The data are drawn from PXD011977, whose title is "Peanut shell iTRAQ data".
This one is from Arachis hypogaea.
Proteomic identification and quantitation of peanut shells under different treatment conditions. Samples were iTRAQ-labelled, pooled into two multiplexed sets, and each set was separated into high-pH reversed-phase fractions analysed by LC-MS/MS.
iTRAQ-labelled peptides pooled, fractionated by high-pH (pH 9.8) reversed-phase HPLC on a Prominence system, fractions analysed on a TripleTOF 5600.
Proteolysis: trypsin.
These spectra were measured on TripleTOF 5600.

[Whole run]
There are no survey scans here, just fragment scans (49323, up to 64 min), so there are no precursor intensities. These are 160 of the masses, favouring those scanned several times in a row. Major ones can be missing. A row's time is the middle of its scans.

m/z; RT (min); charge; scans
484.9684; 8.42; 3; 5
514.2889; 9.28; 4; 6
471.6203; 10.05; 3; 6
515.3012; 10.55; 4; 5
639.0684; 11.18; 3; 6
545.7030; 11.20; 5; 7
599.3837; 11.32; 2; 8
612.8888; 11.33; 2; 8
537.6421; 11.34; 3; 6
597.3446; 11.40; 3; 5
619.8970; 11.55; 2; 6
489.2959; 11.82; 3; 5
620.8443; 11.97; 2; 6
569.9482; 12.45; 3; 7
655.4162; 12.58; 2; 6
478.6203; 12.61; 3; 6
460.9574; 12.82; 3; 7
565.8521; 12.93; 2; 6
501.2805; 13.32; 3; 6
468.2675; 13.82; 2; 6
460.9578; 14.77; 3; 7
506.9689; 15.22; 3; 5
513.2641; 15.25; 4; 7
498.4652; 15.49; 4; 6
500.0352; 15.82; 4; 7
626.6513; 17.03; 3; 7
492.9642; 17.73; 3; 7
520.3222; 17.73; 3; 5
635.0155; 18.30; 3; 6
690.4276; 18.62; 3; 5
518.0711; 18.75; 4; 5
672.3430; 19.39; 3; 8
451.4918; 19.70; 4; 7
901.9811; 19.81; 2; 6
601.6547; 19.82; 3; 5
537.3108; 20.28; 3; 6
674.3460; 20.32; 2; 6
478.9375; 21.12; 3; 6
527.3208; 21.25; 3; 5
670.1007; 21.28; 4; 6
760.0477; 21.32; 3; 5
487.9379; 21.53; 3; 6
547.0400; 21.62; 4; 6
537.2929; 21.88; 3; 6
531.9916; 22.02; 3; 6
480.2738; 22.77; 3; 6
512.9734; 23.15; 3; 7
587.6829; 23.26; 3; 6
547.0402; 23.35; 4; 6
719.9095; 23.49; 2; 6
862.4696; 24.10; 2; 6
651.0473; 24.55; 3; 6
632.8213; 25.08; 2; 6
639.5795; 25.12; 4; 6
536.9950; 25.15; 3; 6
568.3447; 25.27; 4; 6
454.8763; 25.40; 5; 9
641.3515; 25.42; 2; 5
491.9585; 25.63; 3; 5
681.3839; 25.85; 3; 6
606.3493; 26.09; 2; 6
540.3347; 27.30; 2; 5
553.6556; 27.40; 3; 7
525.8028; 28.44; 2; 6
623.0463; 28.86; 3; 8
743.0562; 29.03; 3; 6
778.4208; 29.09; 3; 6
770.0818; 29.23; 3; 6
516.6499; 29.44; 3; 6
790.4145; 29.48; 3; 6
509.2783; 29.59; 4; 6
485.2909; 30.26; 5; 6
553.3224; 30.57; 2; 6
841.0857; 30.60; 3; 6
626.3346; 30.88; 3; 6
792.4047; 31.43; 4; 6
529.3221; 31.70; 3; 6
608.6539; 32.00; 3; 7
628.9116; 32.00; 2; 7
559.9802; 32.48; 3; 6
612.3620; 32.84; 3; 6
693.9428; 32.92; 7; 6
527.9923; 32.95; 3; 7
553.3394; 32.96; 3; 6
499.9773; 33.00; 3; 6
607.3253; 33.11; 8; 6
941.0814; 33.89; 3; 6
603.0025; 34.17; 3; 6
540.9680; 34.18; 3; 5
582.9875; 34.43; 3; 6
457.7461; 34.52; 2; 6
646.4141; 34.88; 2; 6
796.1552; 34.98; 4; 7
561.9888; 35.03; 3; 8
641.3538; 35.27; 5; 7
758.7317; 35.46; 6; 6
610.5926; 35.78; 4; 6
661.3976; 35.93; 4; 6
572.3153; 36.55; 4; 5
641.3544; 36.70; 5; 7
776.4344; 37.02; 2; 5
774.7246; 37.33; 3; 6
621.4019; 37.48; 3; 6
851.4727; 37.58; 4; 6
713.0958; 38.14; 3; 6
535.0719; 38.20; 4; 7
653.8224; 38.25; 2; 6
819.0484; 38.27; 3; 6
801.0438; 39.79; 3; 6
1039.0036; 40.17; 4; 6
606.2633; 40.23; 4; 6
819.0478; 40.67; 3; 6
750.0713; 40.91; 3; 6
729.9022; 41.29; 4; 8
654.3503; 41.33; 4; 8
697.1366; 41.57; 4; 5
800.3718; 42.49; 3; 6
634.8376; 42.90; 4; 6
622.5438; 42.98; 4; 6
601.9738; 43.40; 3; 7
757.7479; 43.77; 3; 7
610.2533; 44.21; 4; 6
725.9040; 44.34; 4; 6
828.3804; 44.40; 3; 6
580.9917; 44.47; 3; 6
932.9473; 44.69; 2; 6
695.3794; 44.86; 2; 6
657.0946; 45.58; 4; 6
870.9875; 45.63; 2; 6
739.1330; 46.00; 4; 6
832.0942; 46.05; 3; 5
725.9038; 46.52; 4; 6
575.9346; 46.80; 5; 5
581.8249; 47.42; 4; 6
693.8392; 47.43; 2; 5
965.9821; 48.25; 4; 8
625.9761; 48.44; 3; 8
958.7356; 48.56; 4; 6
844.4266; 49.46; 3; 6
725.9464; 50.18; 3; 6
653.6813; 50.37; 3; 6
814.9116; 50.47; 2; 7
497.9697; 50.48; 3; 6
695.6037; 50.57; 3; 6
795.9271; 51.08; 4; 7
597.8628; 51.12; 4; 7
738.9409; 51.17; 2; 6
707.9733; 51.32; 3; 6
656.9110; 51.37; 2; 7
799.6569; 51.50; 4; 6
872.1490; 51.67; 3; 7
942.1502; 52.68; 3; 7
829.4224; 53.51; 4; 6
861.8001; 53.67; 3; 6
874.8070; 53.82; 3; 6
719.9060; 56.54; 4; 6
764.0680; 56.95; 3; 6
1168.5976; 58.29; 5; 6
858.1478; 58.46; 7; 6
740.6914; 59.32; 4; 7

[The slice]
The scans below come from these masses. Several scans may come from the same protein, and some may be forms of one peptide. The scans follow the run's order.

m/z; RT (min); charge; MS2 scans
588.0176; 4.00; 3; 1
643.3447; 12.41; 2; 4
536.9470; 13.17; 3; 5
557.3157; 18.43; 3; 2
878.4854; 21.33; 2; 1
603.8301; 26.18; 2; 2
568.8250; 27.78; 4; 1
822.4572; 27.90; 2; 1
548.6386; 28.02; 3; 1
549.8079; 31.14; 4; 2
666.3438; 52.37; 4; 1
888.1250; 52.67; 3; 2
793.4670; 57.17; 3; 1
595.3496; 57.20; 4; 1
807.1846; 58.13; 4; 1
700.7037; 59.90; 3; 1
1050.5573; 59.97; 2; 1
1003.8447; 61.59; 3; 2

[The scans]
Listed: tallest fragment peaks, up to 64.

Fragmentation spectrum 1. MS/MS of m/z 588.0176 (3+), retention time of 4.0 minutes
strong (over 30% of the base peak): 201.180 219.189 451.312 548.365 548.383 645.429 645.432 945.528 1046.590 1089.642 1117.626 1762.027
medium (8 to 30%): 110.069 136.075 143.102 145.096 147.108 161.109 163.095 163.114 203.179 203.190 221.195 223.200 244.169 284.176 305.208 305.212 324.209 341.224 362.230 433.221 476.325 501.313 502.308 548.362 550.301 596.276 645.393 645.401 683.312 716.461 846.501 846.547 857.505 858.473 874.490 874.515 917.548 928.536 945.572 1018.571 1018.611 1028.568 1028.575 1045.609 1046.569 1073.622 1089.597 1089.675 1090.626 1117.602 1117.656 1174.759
Call: [iTRAQ8plex]-GRPTSAATAPPK[iTRAQ8plex], probability 0.99
Source protein: Coatomer subunit delta (Ahy_A09g041969, A0A445BEC7)
Assignments: 451.31 -> y1 | 548.37 -> y2 | 645.43 -> y3 | 716.46 -> y4 | 362.23 -> b1 | 874.52 -> b6 | 945.53 -> b7 | 1046.59 -> b8 | 1117.63 -> b9 | 501.31 -> b2-NH3 | 1028.58 -> b8-H2O | 550.30 -> b9-H2O++ | 917.55 -> a7 | 305.21 -> tag ion

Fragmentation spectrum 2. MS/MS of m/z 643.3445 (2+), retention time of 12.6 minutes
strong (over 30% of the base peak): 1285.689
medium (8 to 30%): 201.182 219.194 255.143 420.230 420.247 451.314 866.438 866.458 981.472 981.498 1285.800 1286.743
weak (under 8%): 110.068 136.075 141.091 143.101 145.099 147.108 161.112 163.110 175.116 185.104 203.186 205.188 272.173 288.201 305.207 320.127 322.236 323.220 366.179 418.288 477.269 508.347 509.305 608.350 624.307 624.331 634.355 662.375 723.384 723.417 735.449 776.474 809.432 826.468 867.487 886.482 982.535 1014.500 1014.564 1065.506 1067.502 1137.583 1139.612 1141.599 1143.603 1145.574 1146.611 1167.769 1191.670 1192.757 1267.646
Call: [iTRAQ8plex]-DGFVYQPR, probability 0.99
Source protein: Aldose 1-epimerase (Ahy_B10g105459, A0A444X861)
Assignments: 175.12 -> y1 | 272.17 -> y2 | 662.38 -> y5 | 809.43 -> y6 | 866.46 -> y7 | 420.25 -> b1 | 477.27 -> b2 | 624.33 -> b3 | 723.38 -> b4 | 1014.50 -> b6 | 255.14 -> y2-NH3 | 1285.69 -> p | 136.08 -> imm(Y)

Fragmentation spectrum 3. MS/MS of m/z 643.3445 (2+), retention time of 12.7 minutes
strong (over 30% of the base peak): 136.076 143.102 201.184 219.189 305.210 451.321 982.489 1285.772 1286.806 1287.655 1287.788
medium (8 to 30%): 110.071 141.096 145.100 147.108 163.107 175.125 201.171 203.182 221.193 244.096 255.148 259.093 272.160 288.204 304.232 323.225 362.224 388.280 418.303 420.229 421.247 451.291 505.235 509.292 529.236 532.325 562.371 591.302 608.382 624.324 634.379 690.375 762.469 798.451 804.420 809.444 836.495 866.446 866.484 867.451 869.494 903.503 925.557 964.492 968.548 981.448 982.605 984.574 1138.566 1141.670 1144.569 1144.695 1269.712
Same precursor as scan 2 and at about the same time. Recurring here: scan 2's b3, y6 and y7.
Call: [iTRAQ8plex]-DGFVYQPR, probability 0.90
Source protein: Aldose 1-epimerase (Ahy_B10g105459, A0A444X861)
Assignments: 809.44 -> y6 | 866.45 -> y7 | 624.32 -> b3 | 255.15 -> y2-NH3 | 136.08 -> imm(Y)

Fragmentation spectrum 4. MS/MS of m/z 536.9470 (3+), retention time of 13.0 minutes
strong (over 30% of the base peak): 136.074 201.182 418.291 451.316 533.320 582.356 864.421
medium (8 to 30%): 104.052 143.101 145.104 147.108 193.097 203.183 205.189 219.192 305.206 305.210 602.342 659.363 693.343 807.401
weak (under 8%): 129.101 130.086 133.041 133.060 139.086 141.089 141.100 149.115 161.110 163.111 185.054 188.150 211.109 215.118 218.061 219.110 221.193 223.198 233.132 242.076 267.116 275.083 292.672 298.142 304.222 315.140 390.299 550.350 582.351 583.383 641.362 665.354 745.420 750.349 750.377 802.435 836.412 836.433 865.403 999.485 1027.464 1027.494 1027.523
Call: [iTRAQ8plex]-LDC[Carbamidomethyl]GGGYMK[iTRAQ8plex], probability 0.99
Source protein: Calreticulin (Ahy_A09g044816, A0A445BKU9)
Assignments: 451.32 -> y1 | 582.36 -> y2 | 745.42 -> y3 | 802.44 -> y4 | 418.29 -> b1 | 533.32 -> b2 | 693.34 -> b3 | 750.38 -> b4 | 807.40 -> b5 | 864.42 -> b6 | 1027.49 -> b7 | 390.30 -> a1 | 665.35 -> a3 | 999.49 -> a7 | 218.06 -> C[Carbamidomethyl]G internal | 104.05 -> imm(M) | 133.04 -> imm(C(cam)) | 136.07 -> imm(Y) | 305.21 -> tag ion

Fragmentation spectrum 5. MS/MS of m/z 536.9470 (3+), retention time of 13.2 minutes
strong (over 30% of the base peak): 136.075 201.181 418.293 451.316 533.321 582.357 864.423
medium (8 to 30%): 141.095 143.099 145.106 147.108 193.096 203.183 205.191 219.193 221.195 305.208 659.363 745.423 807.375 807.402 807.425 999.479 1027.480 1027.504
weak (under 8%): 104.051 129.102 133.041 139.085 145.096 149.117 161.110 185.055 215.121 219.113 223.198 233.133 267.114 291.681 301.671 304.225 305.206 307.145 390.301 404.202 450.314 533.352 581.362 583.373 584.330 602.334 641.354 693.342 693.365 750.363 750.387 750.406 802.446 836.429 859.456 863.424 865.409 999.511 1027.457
Same precursor as scan 4 and at about the same time. Recurring here: that scan's b4, b5, b6, b7, y1, y2, y3 and y4.
Call: [iTRAQ8plex]-LDC[Carbamidomethyl]GGGYMK[iTRAQ8plex], probability 0.99
Source protein: Calreticulin (Ahy_A09g044816, A0A445BKU9)
Assignments: 451.32 -> y1 | 582.36 -> y2 | 291.68 -> y2++ | 745.42 -> y3 | 802.45 -> y4 | 859.46 -> y5 | 418.29 -> b1 | 533.32 -> b2 | 693.37 -> b3 | 750.39 -> b4 | 807.40 -> b5 | 864.42 -> b6 | 1027.48 -> b7 | 390.30 -> a1 | 999.48 -> a7 | 104.05 -> imm(M) | 133.04 -> imm(C(cam)) | 136.08 -> imm(Y)

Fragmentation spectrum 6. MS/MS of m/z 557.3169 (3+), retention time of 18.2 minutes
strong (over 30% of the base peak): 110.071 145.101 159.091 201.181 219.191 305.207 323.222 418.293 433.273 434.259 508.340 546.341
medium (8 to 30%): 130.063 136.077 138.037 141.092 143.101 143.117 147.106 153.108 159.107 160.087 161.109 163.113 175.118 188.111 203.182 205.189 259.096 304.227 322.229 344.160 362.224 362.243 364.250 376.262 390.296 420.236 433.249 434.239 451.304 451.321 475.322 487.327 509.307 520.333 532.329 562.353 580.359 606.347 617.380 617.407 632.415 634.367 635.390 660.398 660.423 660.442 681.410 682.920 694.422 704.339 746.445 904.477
Call: [iTRAQ8plex]-QLAEETWGK[iTRAQ8plex], probability 0.99
Source protein: Calreticulin (Ahy_A09g044816, A0A445BKU9)
Assignments: 451.32 -> y1 | 508.34 -> y2 | 694.42 -> y3 | 433.27 -> b1 | 746.45 -> b4 | 159.09 -> imm(W)

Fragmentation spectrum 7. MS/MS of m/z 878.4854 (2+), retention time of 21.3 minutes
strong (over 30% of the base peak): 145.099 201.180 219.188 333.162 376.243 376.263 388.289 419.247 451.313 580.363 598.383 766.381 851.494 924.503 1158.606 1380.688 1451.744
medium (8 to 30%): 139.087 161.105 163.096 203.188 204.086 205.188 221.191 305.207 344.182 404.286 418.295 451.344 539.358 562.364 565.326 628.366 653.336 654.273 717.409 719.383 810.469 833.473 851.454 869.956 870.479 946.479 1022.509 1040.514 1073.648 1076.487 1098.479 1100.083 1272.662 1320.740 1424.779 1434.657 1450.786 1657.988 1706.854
Call: [iTRAQ8plex]-APMIDNPDFK[iTRAQ8plex], probability 0.65
Source protein: Calreticulin (Ahy_A09g044816, A0A445BKU9), if the peptide is right
Assignments: 451.31 -> y1 | 598.38 -> y2 | 810.47 -> y4 | 924.50 -> y5 | 1380.69 -> y9 | 376.24 -> b1 | 717.41 -> b4 | 946.48 -> b6 | 1022.51 -> y6-NH3 | 869.96 -> p-NH3++ | 305.21 -> tag ion

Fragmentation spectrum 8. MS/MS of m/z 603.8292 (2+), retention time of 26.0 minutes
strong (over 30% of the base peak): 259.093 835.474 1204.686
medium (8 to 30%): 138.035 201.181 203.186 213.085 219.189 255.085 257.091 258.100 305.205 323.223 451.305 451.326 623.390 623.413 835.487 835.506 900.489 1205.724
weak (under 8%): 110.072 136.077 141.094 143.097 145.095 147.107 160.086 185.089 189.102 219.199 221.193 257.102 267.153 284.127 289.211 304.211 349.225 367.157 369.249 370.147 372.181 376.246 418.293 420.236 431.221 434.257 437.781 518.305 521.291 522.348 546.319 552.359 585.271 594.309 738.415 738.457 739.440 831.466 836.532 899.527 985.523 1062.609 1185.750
Call: unknown

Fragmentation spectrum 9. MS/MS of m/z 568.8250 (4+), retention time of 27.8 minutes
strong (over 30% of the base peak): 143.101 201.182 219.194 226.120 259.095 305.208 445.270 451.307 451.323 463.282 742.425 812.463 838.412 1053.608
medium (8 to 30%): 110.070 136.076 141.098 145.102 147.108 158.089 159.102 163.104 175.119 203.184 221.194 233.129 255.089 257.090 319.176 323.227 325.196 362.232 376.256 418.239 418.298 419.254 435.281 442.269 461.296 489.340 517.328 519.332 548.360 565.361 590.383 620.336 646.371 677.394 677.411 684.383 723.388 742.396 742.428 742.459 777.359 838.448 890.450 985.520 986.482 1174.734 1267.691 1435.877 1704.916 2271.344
Call: [iTRAQ8plex]-GTPYDFLK[iTRAQ8plex]PQVVGSR, probability 0.99
Source protein: Aldose 1-epimerase (Ahy_B10g105459, A0A444X861)
Assignments: 175.12 -> y1 | 319.18 -> y3 | 418.24 -> y4 | 742.43 -> y7 | 1174.73 -> y8 | 362.23 -> b1 | 463.28 -> b2 | 723.39 -> b4 | 838.41 -> b5 | 445.27 -> b2-H2O | 435.28 -> a2 | 136.08 -> imm(Y)

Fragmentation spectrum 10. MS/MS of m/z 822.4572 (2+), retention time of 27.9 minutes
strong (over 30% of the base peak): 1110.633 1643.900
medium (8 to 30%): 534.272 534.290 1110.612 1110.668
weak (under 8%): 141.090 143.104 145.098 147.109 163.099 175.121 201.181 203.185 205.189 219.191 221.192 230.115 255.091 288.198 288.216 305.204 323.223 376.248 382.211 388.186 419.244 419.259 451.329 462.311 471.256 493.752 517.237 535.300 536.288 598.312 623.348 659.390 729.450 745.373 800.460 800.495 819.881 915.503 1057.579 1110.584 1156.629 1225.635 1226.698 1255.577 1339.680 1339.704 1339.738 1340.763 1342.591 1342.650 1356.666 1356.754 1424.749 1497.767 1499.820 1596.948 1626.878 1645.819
Call: [iTRAQ8plex]-NDPNVAAAVAELR, probability 0.99
Source protein: Uncharacterized protein (Ahy_B08g093555, A0A444Y6I6)
Assignments: 175.12 -> y1 | 288.20 -> y2 | 800.46 -> y8 | 1110.63 -> y11 | 1225.64 -> y12 | 419.26 -> b1 | 534.29 -> b2 | 745.37 -> b4 | 1057.58 -> b8 | 1156.63 -> b9 | 471.26 -> y4-NH3 | 1339.68 -> b11-NH3 | 1643.90 -> p | 382.21 -> PNVA internal

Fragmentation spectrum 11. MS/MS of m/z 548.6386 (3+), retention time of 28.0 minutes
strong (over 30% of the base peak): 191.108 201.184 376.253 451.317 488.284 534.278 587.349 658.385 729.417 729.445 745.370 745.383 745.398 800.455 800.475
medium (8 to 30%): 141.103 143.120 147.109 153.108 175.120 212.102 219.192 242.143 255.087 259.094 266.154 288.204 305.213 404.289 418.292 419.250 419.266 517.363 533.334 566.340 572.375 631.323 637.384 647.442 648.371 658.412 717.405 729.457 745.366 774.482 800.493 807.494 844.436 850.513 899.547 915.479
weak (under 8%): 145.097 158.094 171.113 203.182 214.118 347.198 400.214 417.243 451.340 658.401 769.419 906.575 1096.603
Same neutral mass as scan 10, at another charge and at about the same time. Shared peaks include scan 10's b1, b2, b4, y1, y2 and y8.
Call: [iTRAQ8plex]-NDPNVAAAVAELR, probability 0.99
Source protein: Uncharacterized protein (Ahy_B08g093555, A0A444Y6I6)
Assignments: 175.12 -> y1 | 288.20 -> y2 | 417.24 -> y3 | 488.28 -> y4 | 587.35 -> y5 | 658.39 -> y6 | 729.42 -> y7 | 800.46 -> y8 | 899.55 -> y9 | 419.25 -> b1 | 534.28 -> b2 | 631.32 -> b3 | 745.38 -> b4 | 844.44 -> b5 | 915.48 -> b6 | 158.09 -> y1-NH3 | 400.21 -> y3-NH3 | 214.12 -> AAA internal | 305.21 -> tag ion

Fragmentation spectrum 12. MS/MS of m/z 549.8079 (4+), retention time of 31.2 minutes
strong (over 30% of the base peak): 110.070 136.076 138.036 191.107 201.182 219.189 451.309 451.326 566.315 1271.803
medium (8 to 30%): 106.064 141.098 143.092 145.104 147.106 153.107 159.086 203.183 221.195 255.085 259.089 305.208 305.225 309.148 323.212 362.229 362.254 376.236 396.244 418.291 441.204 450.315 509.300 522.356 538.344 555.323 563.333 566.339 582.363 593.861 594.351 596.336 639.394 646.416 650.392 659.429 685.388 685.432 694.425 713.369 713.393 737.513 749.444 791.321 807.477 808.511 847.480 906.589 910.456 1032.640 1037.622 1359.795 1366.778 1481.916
Call: [iTRAQ8plex]-GFGFVQFAHLEHAK[iTRAQ8plex], probability 0.99
Source protein: RRM domain-containing protein (Ahy_B03g063584, A0A444ZXQ0)
Assignments: 451.33 -> y1 | 522.36 -> y2 | 555.32 -> y7++ | 362.23 -> b1 | 509.30 -> b2 | 566.32 -> b3 | 713.39 -> b4 | 1366.78 -> y9-H2O | 110.07 -> imm(H)

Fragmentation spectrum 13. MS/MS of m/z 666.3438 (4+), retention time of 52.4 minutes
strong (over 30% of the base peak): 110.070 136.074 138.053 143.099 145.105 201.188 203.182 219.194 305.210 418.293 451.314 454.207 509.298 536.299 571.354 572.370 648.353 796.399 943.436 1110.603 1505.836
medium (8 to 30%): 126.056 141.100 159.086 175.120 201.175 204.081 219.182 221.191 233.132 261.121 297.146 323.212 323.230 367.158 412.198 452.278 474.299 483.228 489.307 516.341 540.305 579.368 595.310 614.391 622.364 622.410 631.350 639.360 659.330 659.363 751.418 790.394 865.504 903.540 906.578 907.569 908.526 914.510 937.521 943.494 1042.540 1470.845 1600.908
Call: [iTRAQ8plex]-SGSMEFVVPQADSSAFFPISVR, probability 0.90
Source protein: Coatomer subunit delta (Ahy_A09g041969, A0A445BEC7)
Assignments: 175.12 -> y1 | 474.30 -> y4 | 571.35 -> y5 | 865.50 -> y7 | 1110.60 -> y10 | 536.30 -> b3 | 943.44 -> b6

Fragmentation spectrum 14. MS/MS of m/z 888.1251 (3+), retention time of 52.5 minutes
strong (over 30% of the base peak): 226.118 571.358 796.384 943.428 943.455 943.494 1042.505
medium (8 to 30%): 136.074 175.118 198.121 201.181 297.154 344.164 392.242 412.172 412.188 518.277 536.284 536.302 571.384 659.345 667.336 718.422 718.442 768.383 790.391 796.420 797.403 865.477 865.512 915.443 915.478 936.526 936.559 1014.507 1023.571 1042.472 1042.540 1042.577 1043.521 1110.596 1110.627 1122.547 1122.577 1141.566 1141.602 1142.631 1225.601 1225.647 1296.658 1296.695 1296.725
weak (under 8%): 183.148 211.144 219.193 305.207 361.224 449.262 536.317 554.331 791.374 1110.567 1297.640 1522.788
Same neutral mass as scan 13, at another charge and at about the same time. Shared peaks include scan 13's b3, b6, y1, y5 and y10.
Call: [iTRAQ8plex]-SGSMEFVVPQADSSAFFPISVR, probability 0.99
Source protein: Coatomer subunit delta (Ahy_A09g041969, A0A445BEC7)
Assignments: 175.12 -> y1 | 361.22 -> y3 | 571.36 -> y5 | 718.42 -> y6 | 865.48 -> y7 | 936.53 -> y8 | 1023.57 -> y9 | 1110.60 -> y10 | 1225.60 -> y11 | 1296.66 -> y12 | 392.24 -> b1 | 449.26 -> b2 | 536.30 -> b3 | 667.34 -> b4 | 796.38 -> b5 | 943.46 -> b6 | 1042.51 -> b7 | 1141.60 -> b8 | 554.33 -> y5-NH3 | 768.38 -> a5 | 183.15 -> PI-CO internal | 211.14 -> PI internal | 226.12 -> PQ internal | 297.15 -> PQA internal

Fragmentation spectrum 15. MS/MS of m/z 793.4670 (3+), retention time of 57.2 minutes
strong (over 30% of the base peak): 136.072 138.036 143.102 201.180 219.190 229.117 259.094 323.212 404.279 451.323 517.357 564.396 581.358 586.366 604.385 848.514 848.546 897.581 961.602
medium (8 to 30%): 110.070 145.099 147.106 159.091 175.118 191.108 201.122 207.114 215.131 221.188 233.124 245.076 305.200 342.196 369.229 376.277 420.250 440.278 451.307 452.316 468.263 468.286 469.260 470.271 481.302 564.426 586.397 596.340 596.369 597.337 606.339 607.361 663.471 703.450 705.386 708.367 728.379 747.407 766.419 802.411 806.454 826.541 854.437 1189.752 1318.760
Call: [iTRAQ8plex]-VISPFLLDEYAYVLK[iTRAQ8plex], probability 0.99
Source protein: tRNA (guanine-N(7)-)-methyltransferase (Ahy_A10g048051, A0A445B4B0)
Assignments: 451.32 -> y1 | 564.40 -> y2 | 663.47 -> y3 | 826.54 -> y4 | 897.58 -> y5 | 404.28 -> b1 | 517.36 -> b2 | 848.51 -> b5 | 961.60 -> b6 | 1318.76 -> b9 | 586.40 -> b3-H2O

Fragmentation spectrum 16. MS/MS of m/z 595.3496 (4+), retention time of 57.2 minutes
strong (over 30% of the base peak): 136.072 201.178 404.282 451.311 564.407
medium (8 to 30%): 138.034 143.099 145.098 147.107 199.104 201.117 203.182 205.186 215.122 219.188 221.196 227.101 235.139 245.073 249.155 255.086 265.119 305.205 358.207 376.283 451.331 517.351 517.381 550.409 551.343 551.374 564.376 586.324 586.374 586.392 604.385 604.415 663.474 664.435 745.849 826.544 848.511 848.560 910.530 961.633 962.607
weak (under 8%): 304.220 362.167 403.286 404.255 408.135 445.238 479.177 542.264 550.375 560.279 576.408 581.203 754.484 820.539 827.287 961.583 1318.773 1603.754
The same neutral mass as scan 15, at another charge and at about the same time. The peaks in common include scan 15's b1, b5, b6, b9, y2, y3 and y4.
Call: [iTRAQ8plex]-VISPFLLDEYAYVLK[iTRAQ8plex], probability 0.99
Source protein: tRNA (guanine-N(7)-)-methyltransferase (Ahy_A10g048051, A0A445B4B0)
Assignments: 451.31 -> y1 | 564.41 -> y2 | 663.47 -> y3 | 826.54 -> y4 | 404.28 -> b1 | 848.51 -> b5 | 961.58 -> b6 | 1318.77 -> b9 | 586.39 -> b3-H2O | 376.28 -> a1 | 576.41 -> a3 | 479.18 -> DEYA internal | 586.32 -> PFLLD internal

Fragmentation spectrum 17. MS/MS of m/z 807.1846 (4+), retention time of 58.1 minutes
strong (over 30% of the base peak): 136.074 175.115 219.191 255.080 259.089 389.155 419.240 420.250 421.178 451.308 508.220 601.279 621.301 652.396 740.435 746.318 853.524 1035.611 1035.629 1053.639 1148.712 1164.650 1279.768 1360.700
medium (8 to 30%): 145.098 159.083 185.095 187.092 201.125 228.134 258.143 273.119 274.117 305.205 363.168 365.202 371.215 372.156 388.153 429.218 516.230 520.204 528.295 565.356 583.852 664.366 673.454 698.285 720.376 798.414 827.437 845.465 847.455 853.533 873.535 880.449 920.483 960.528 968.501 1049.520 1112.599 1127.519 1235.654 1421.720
Call: [iTRAQ8plex]-HLANILSLLAEPVEGEGEESLVLSMDR, probability 0.90
Source protein: TBCC domain-containing protein 1 (Ahy_A06g026663, A0A445CL94)
Assignments: 421.18 -> y3 | 508.22 -> y4 | 621.30 -> y5 | 720.38 -> y6 | 920.48 -> y8 | 1049.52 -> y9 | 740.44 -> b4 | 853.52 -> b5 | 1053.64 -> b7 | 583.85 -> b8++ | 273.12 -> y2-NH3 | 1035.63 -> b7-H2O | 1148.71 -> b8-H2O

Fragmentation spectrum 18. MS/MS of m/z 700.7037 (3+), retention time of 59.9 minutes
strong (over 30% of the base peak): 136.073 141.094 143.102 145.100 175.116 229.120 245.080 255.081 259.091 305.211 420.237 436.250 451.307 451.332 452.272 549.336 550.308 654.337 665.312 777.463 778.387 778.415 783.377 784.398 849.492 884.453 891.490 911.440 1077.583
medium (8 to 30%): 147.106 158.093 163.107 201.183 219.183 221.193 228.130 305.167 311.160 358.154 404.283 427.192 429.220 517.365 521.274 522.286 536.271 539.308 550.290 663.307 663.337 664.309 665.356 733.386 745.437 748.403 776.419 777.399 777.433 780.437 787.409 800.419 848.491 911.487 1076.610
Call: [iTRAQ8plex]-FSDEQINAILDEVFR, probability 0.99
Source protein: EF-hand domain-containing protein (Ahy_B02g059439, A0A445AGT6)
Assignments: 175.12 -> y1 | 550.29 -> y4 | 665.31 -> y5 | 778.42 -> y6 | 891.49 -> y7 | 452.27 -> b1 | 539.31 -> b2 | 654.34 -> b3 | 783.38 -> b4 | 911.44 -> b5 | 158.09 -> y1-NH3 | 305.21 -> tag ion

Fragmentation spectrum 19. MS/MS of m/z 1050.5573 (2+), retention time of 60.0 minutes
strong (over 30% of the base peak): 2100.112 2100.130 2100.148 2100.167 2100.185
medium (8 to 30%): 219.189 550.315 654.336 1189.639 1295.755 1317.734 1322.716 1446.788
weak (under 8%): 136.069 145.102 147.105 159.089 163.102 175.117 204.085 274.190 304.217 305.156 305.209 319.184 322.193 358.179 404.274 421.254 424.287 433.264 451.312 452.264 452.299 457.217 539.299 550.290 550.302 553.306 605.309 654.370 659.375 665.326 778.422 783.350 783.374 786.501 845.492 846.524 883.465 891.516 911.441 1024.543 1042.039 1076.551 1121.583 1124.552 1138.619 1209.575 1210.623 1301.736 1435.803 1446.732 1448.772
The same neutral mass as scan 18, at another charge and at about the same time. Shared peaks include that scan's b3, b4, b5, y1, y4, y5 and y6.
Call: [iTRAQ8plex]-FSDEQINAILDEVFR, probability 0.90
Source protein: EF-hand domain-containing protein (Ahy_B02g059439, A0A445AGT6)
Assignments: 175.12 -> y1 | 322.19 -> y2 | 421.25 -> y3 | 550.30 -> y4 | 665.33 -> y5 | 778.42 -> y6 | 1189.64 -> y10 | 1317.73 -> y11 | 1446.73 -> y12 | 654.34 -> b3 | 783.37 -> b4 | 911.44 -> b5 | 1024.54 -> b6 | 305.16 -> y2-NH3 | 424.29 -> a1 | 1042.04 -> p-NH3++

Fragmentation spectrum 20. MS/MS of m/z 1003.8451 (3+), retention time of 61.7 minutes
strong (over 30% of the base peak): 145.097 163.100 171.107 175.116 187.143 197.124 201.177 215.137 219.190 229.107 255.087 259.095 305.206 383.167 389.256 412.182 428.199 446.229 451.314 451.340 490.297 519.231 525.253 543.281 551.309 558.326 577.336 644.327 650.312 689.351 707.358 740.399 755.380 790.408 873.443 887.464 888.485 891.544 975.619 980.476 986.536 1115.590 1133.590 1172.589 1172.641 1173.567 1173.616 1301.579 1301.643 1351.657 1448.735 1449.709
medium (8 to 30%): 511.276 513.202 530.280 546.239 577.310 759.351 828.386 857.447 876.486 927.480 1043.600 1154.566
Call: TLSSTAQTTIEIDSLFEGIDFYSTITR, probability 0.99
Source protein: Heat shock cognate 70 kDa protein (Ahy_A04g017187, A0A445DA98)
Assignments: 175.12 -> y1 | 389.26 -> y3 | 490.30 -> y4 | 577.34 -> y5 | 740.40 -> y6 | 887.46 -> y7 | 1115.59 -> y9 | 1172.59 -> y10 | 1301.64 -> y11 | 215.14 -> b2 | 689.35 -> b7 | 790.41 -> b8 | 1133.59 -> b11 | 1448.74 -> b14 | 1154.57 -> y10-H2O | 543.28 -> b6-H2O | 873.44 -> b9-H2O | 986.54 -> b10-H2O | 187.14 -> a2 | 513.20 -> DFYS internal

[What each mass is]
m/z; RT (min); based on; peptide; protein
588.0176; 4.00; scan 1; [iTRAQ8plex]-GRPTSAATAPPK[iTRAQ8plex]; Coatomer subunit delta (A0A445BEC7)
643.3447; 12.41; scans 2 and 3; [iTRAQ8plex]-DGFVYQPR; Aldose 1-epimerase (A0A444X861)
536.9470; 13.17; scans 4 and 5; [iTRAQ8plex]-LDC[Carbamidomethyl]GGGYMK[iTRAQ8plex]; Calreticulin (A0A445BKU9)
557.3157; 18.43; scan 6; [iTRAQ8plex]-QLAEETWGK[iTRAQ8plex]; Calreticulin (A0A445BKU9)
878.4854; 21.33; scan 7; [iTRAQ8plex]-APMIDNPDFK[iTRAQ8plex] (uncertain); Calreticulin (A0A445BKU9), if the peptide is right
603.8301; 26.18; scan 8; unknown; -
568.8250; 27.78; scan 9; [iTRAQ8plex]-GTPYDFLK[iTRAQ8plex]PQVVGSR; Aldose 1-epimerase (A0A444X861)
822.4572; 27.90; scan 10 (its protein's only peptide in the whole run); [iTRAQ8plex]-NDPNVAAAVAELR; Uncharacterized protein (A0A444Y6I6) (rests on one peptide)
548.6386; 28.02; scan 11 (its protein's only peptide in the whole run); [iTRAQ8plex]-NDPNVAAAVAELR; Uncharacterized protein (A0A444Y6I6) (rests on one peptide)
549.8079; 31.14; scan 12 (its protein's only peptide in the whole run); [iTRAQ8plex]-GFGFVQFAHLEHAK[iTRAQ8plex]; RRM domain-containing protein (A0A444ZXQ0) (rests on one peptide)
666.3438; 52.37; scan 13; [iTRAQ8plex]-SGSMEFVVPQADSSAFFPISVR; Coatomer subunit delta (A0A445BEC7)
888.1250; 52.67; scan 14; [iTRAQ8plex]-SGSMEFVVPQADSSAFFPISVR; Coatomer subunit delta (A0A445BEC7)
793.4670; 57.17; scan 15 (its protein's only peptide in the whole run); [iTRAQ8plex]-VISPFLLDEYAYVLK[iTRAQ8plex]; tRNA (guanine-N(7)-)-methyltransferase (A0A445B4B0) (rests on one peptide)
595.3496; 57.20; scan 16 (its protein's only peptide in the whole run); [iTRAQ8plex]-VISPFLLDEYAYVLK[iTRAQ8plex]; tRNA (guanine-N(7)-)-methyltransferase (A0A445B4B0) (rests on one peptide)
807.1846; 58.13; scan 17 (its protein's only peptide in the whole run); [iTRAQ8plex]-HLANILSLLAEPVEGEGEESLVLSMDR; TBCC domain-containing protein 1 (A0A445CL94) (rests on one peptide)
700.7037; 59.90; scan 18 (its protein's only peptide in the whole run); [iTRAQ8plex]-FSDEQINAILDEVFR; EF-hand domain-containing protein (A0A445AGT6) (rests on one peptide)
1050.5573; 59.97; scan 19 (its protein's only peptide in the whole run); [iTRAQ8plex]-FSDEQINAILDEVFR; EF-hand domain-containing protein (A0A445AGT6) (rests on one peptide)
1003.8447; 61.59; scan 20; TLSSTAQTTIEIDSLFEGIDFYSTITR; Heat shock cognate 70 kDa protein (A0A445DA98)

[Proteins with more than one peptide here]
- Scans 1, 13 and 14: 2 peptides of Coatomer subunit delta (Ahy_A09g041969, A0A445BEC7). These scans cover residues 229-240 and 468-489 of its 529 residues.
- Scans 2, 3 and 9: 2 peptides of Aldose 1-epimerase (Ahy_B10g105459, A0A444X861). These scans cover residues 238-252 and 317-324 of its 797 residues.
- Scans 4, 5 and 6: 2 peptides of Calreticulin (Ahy_A09g044816, A0A445BKU9). These scans cover residues 108-116 and 347-355 of its 417 residues. Scan 7 may belong here too.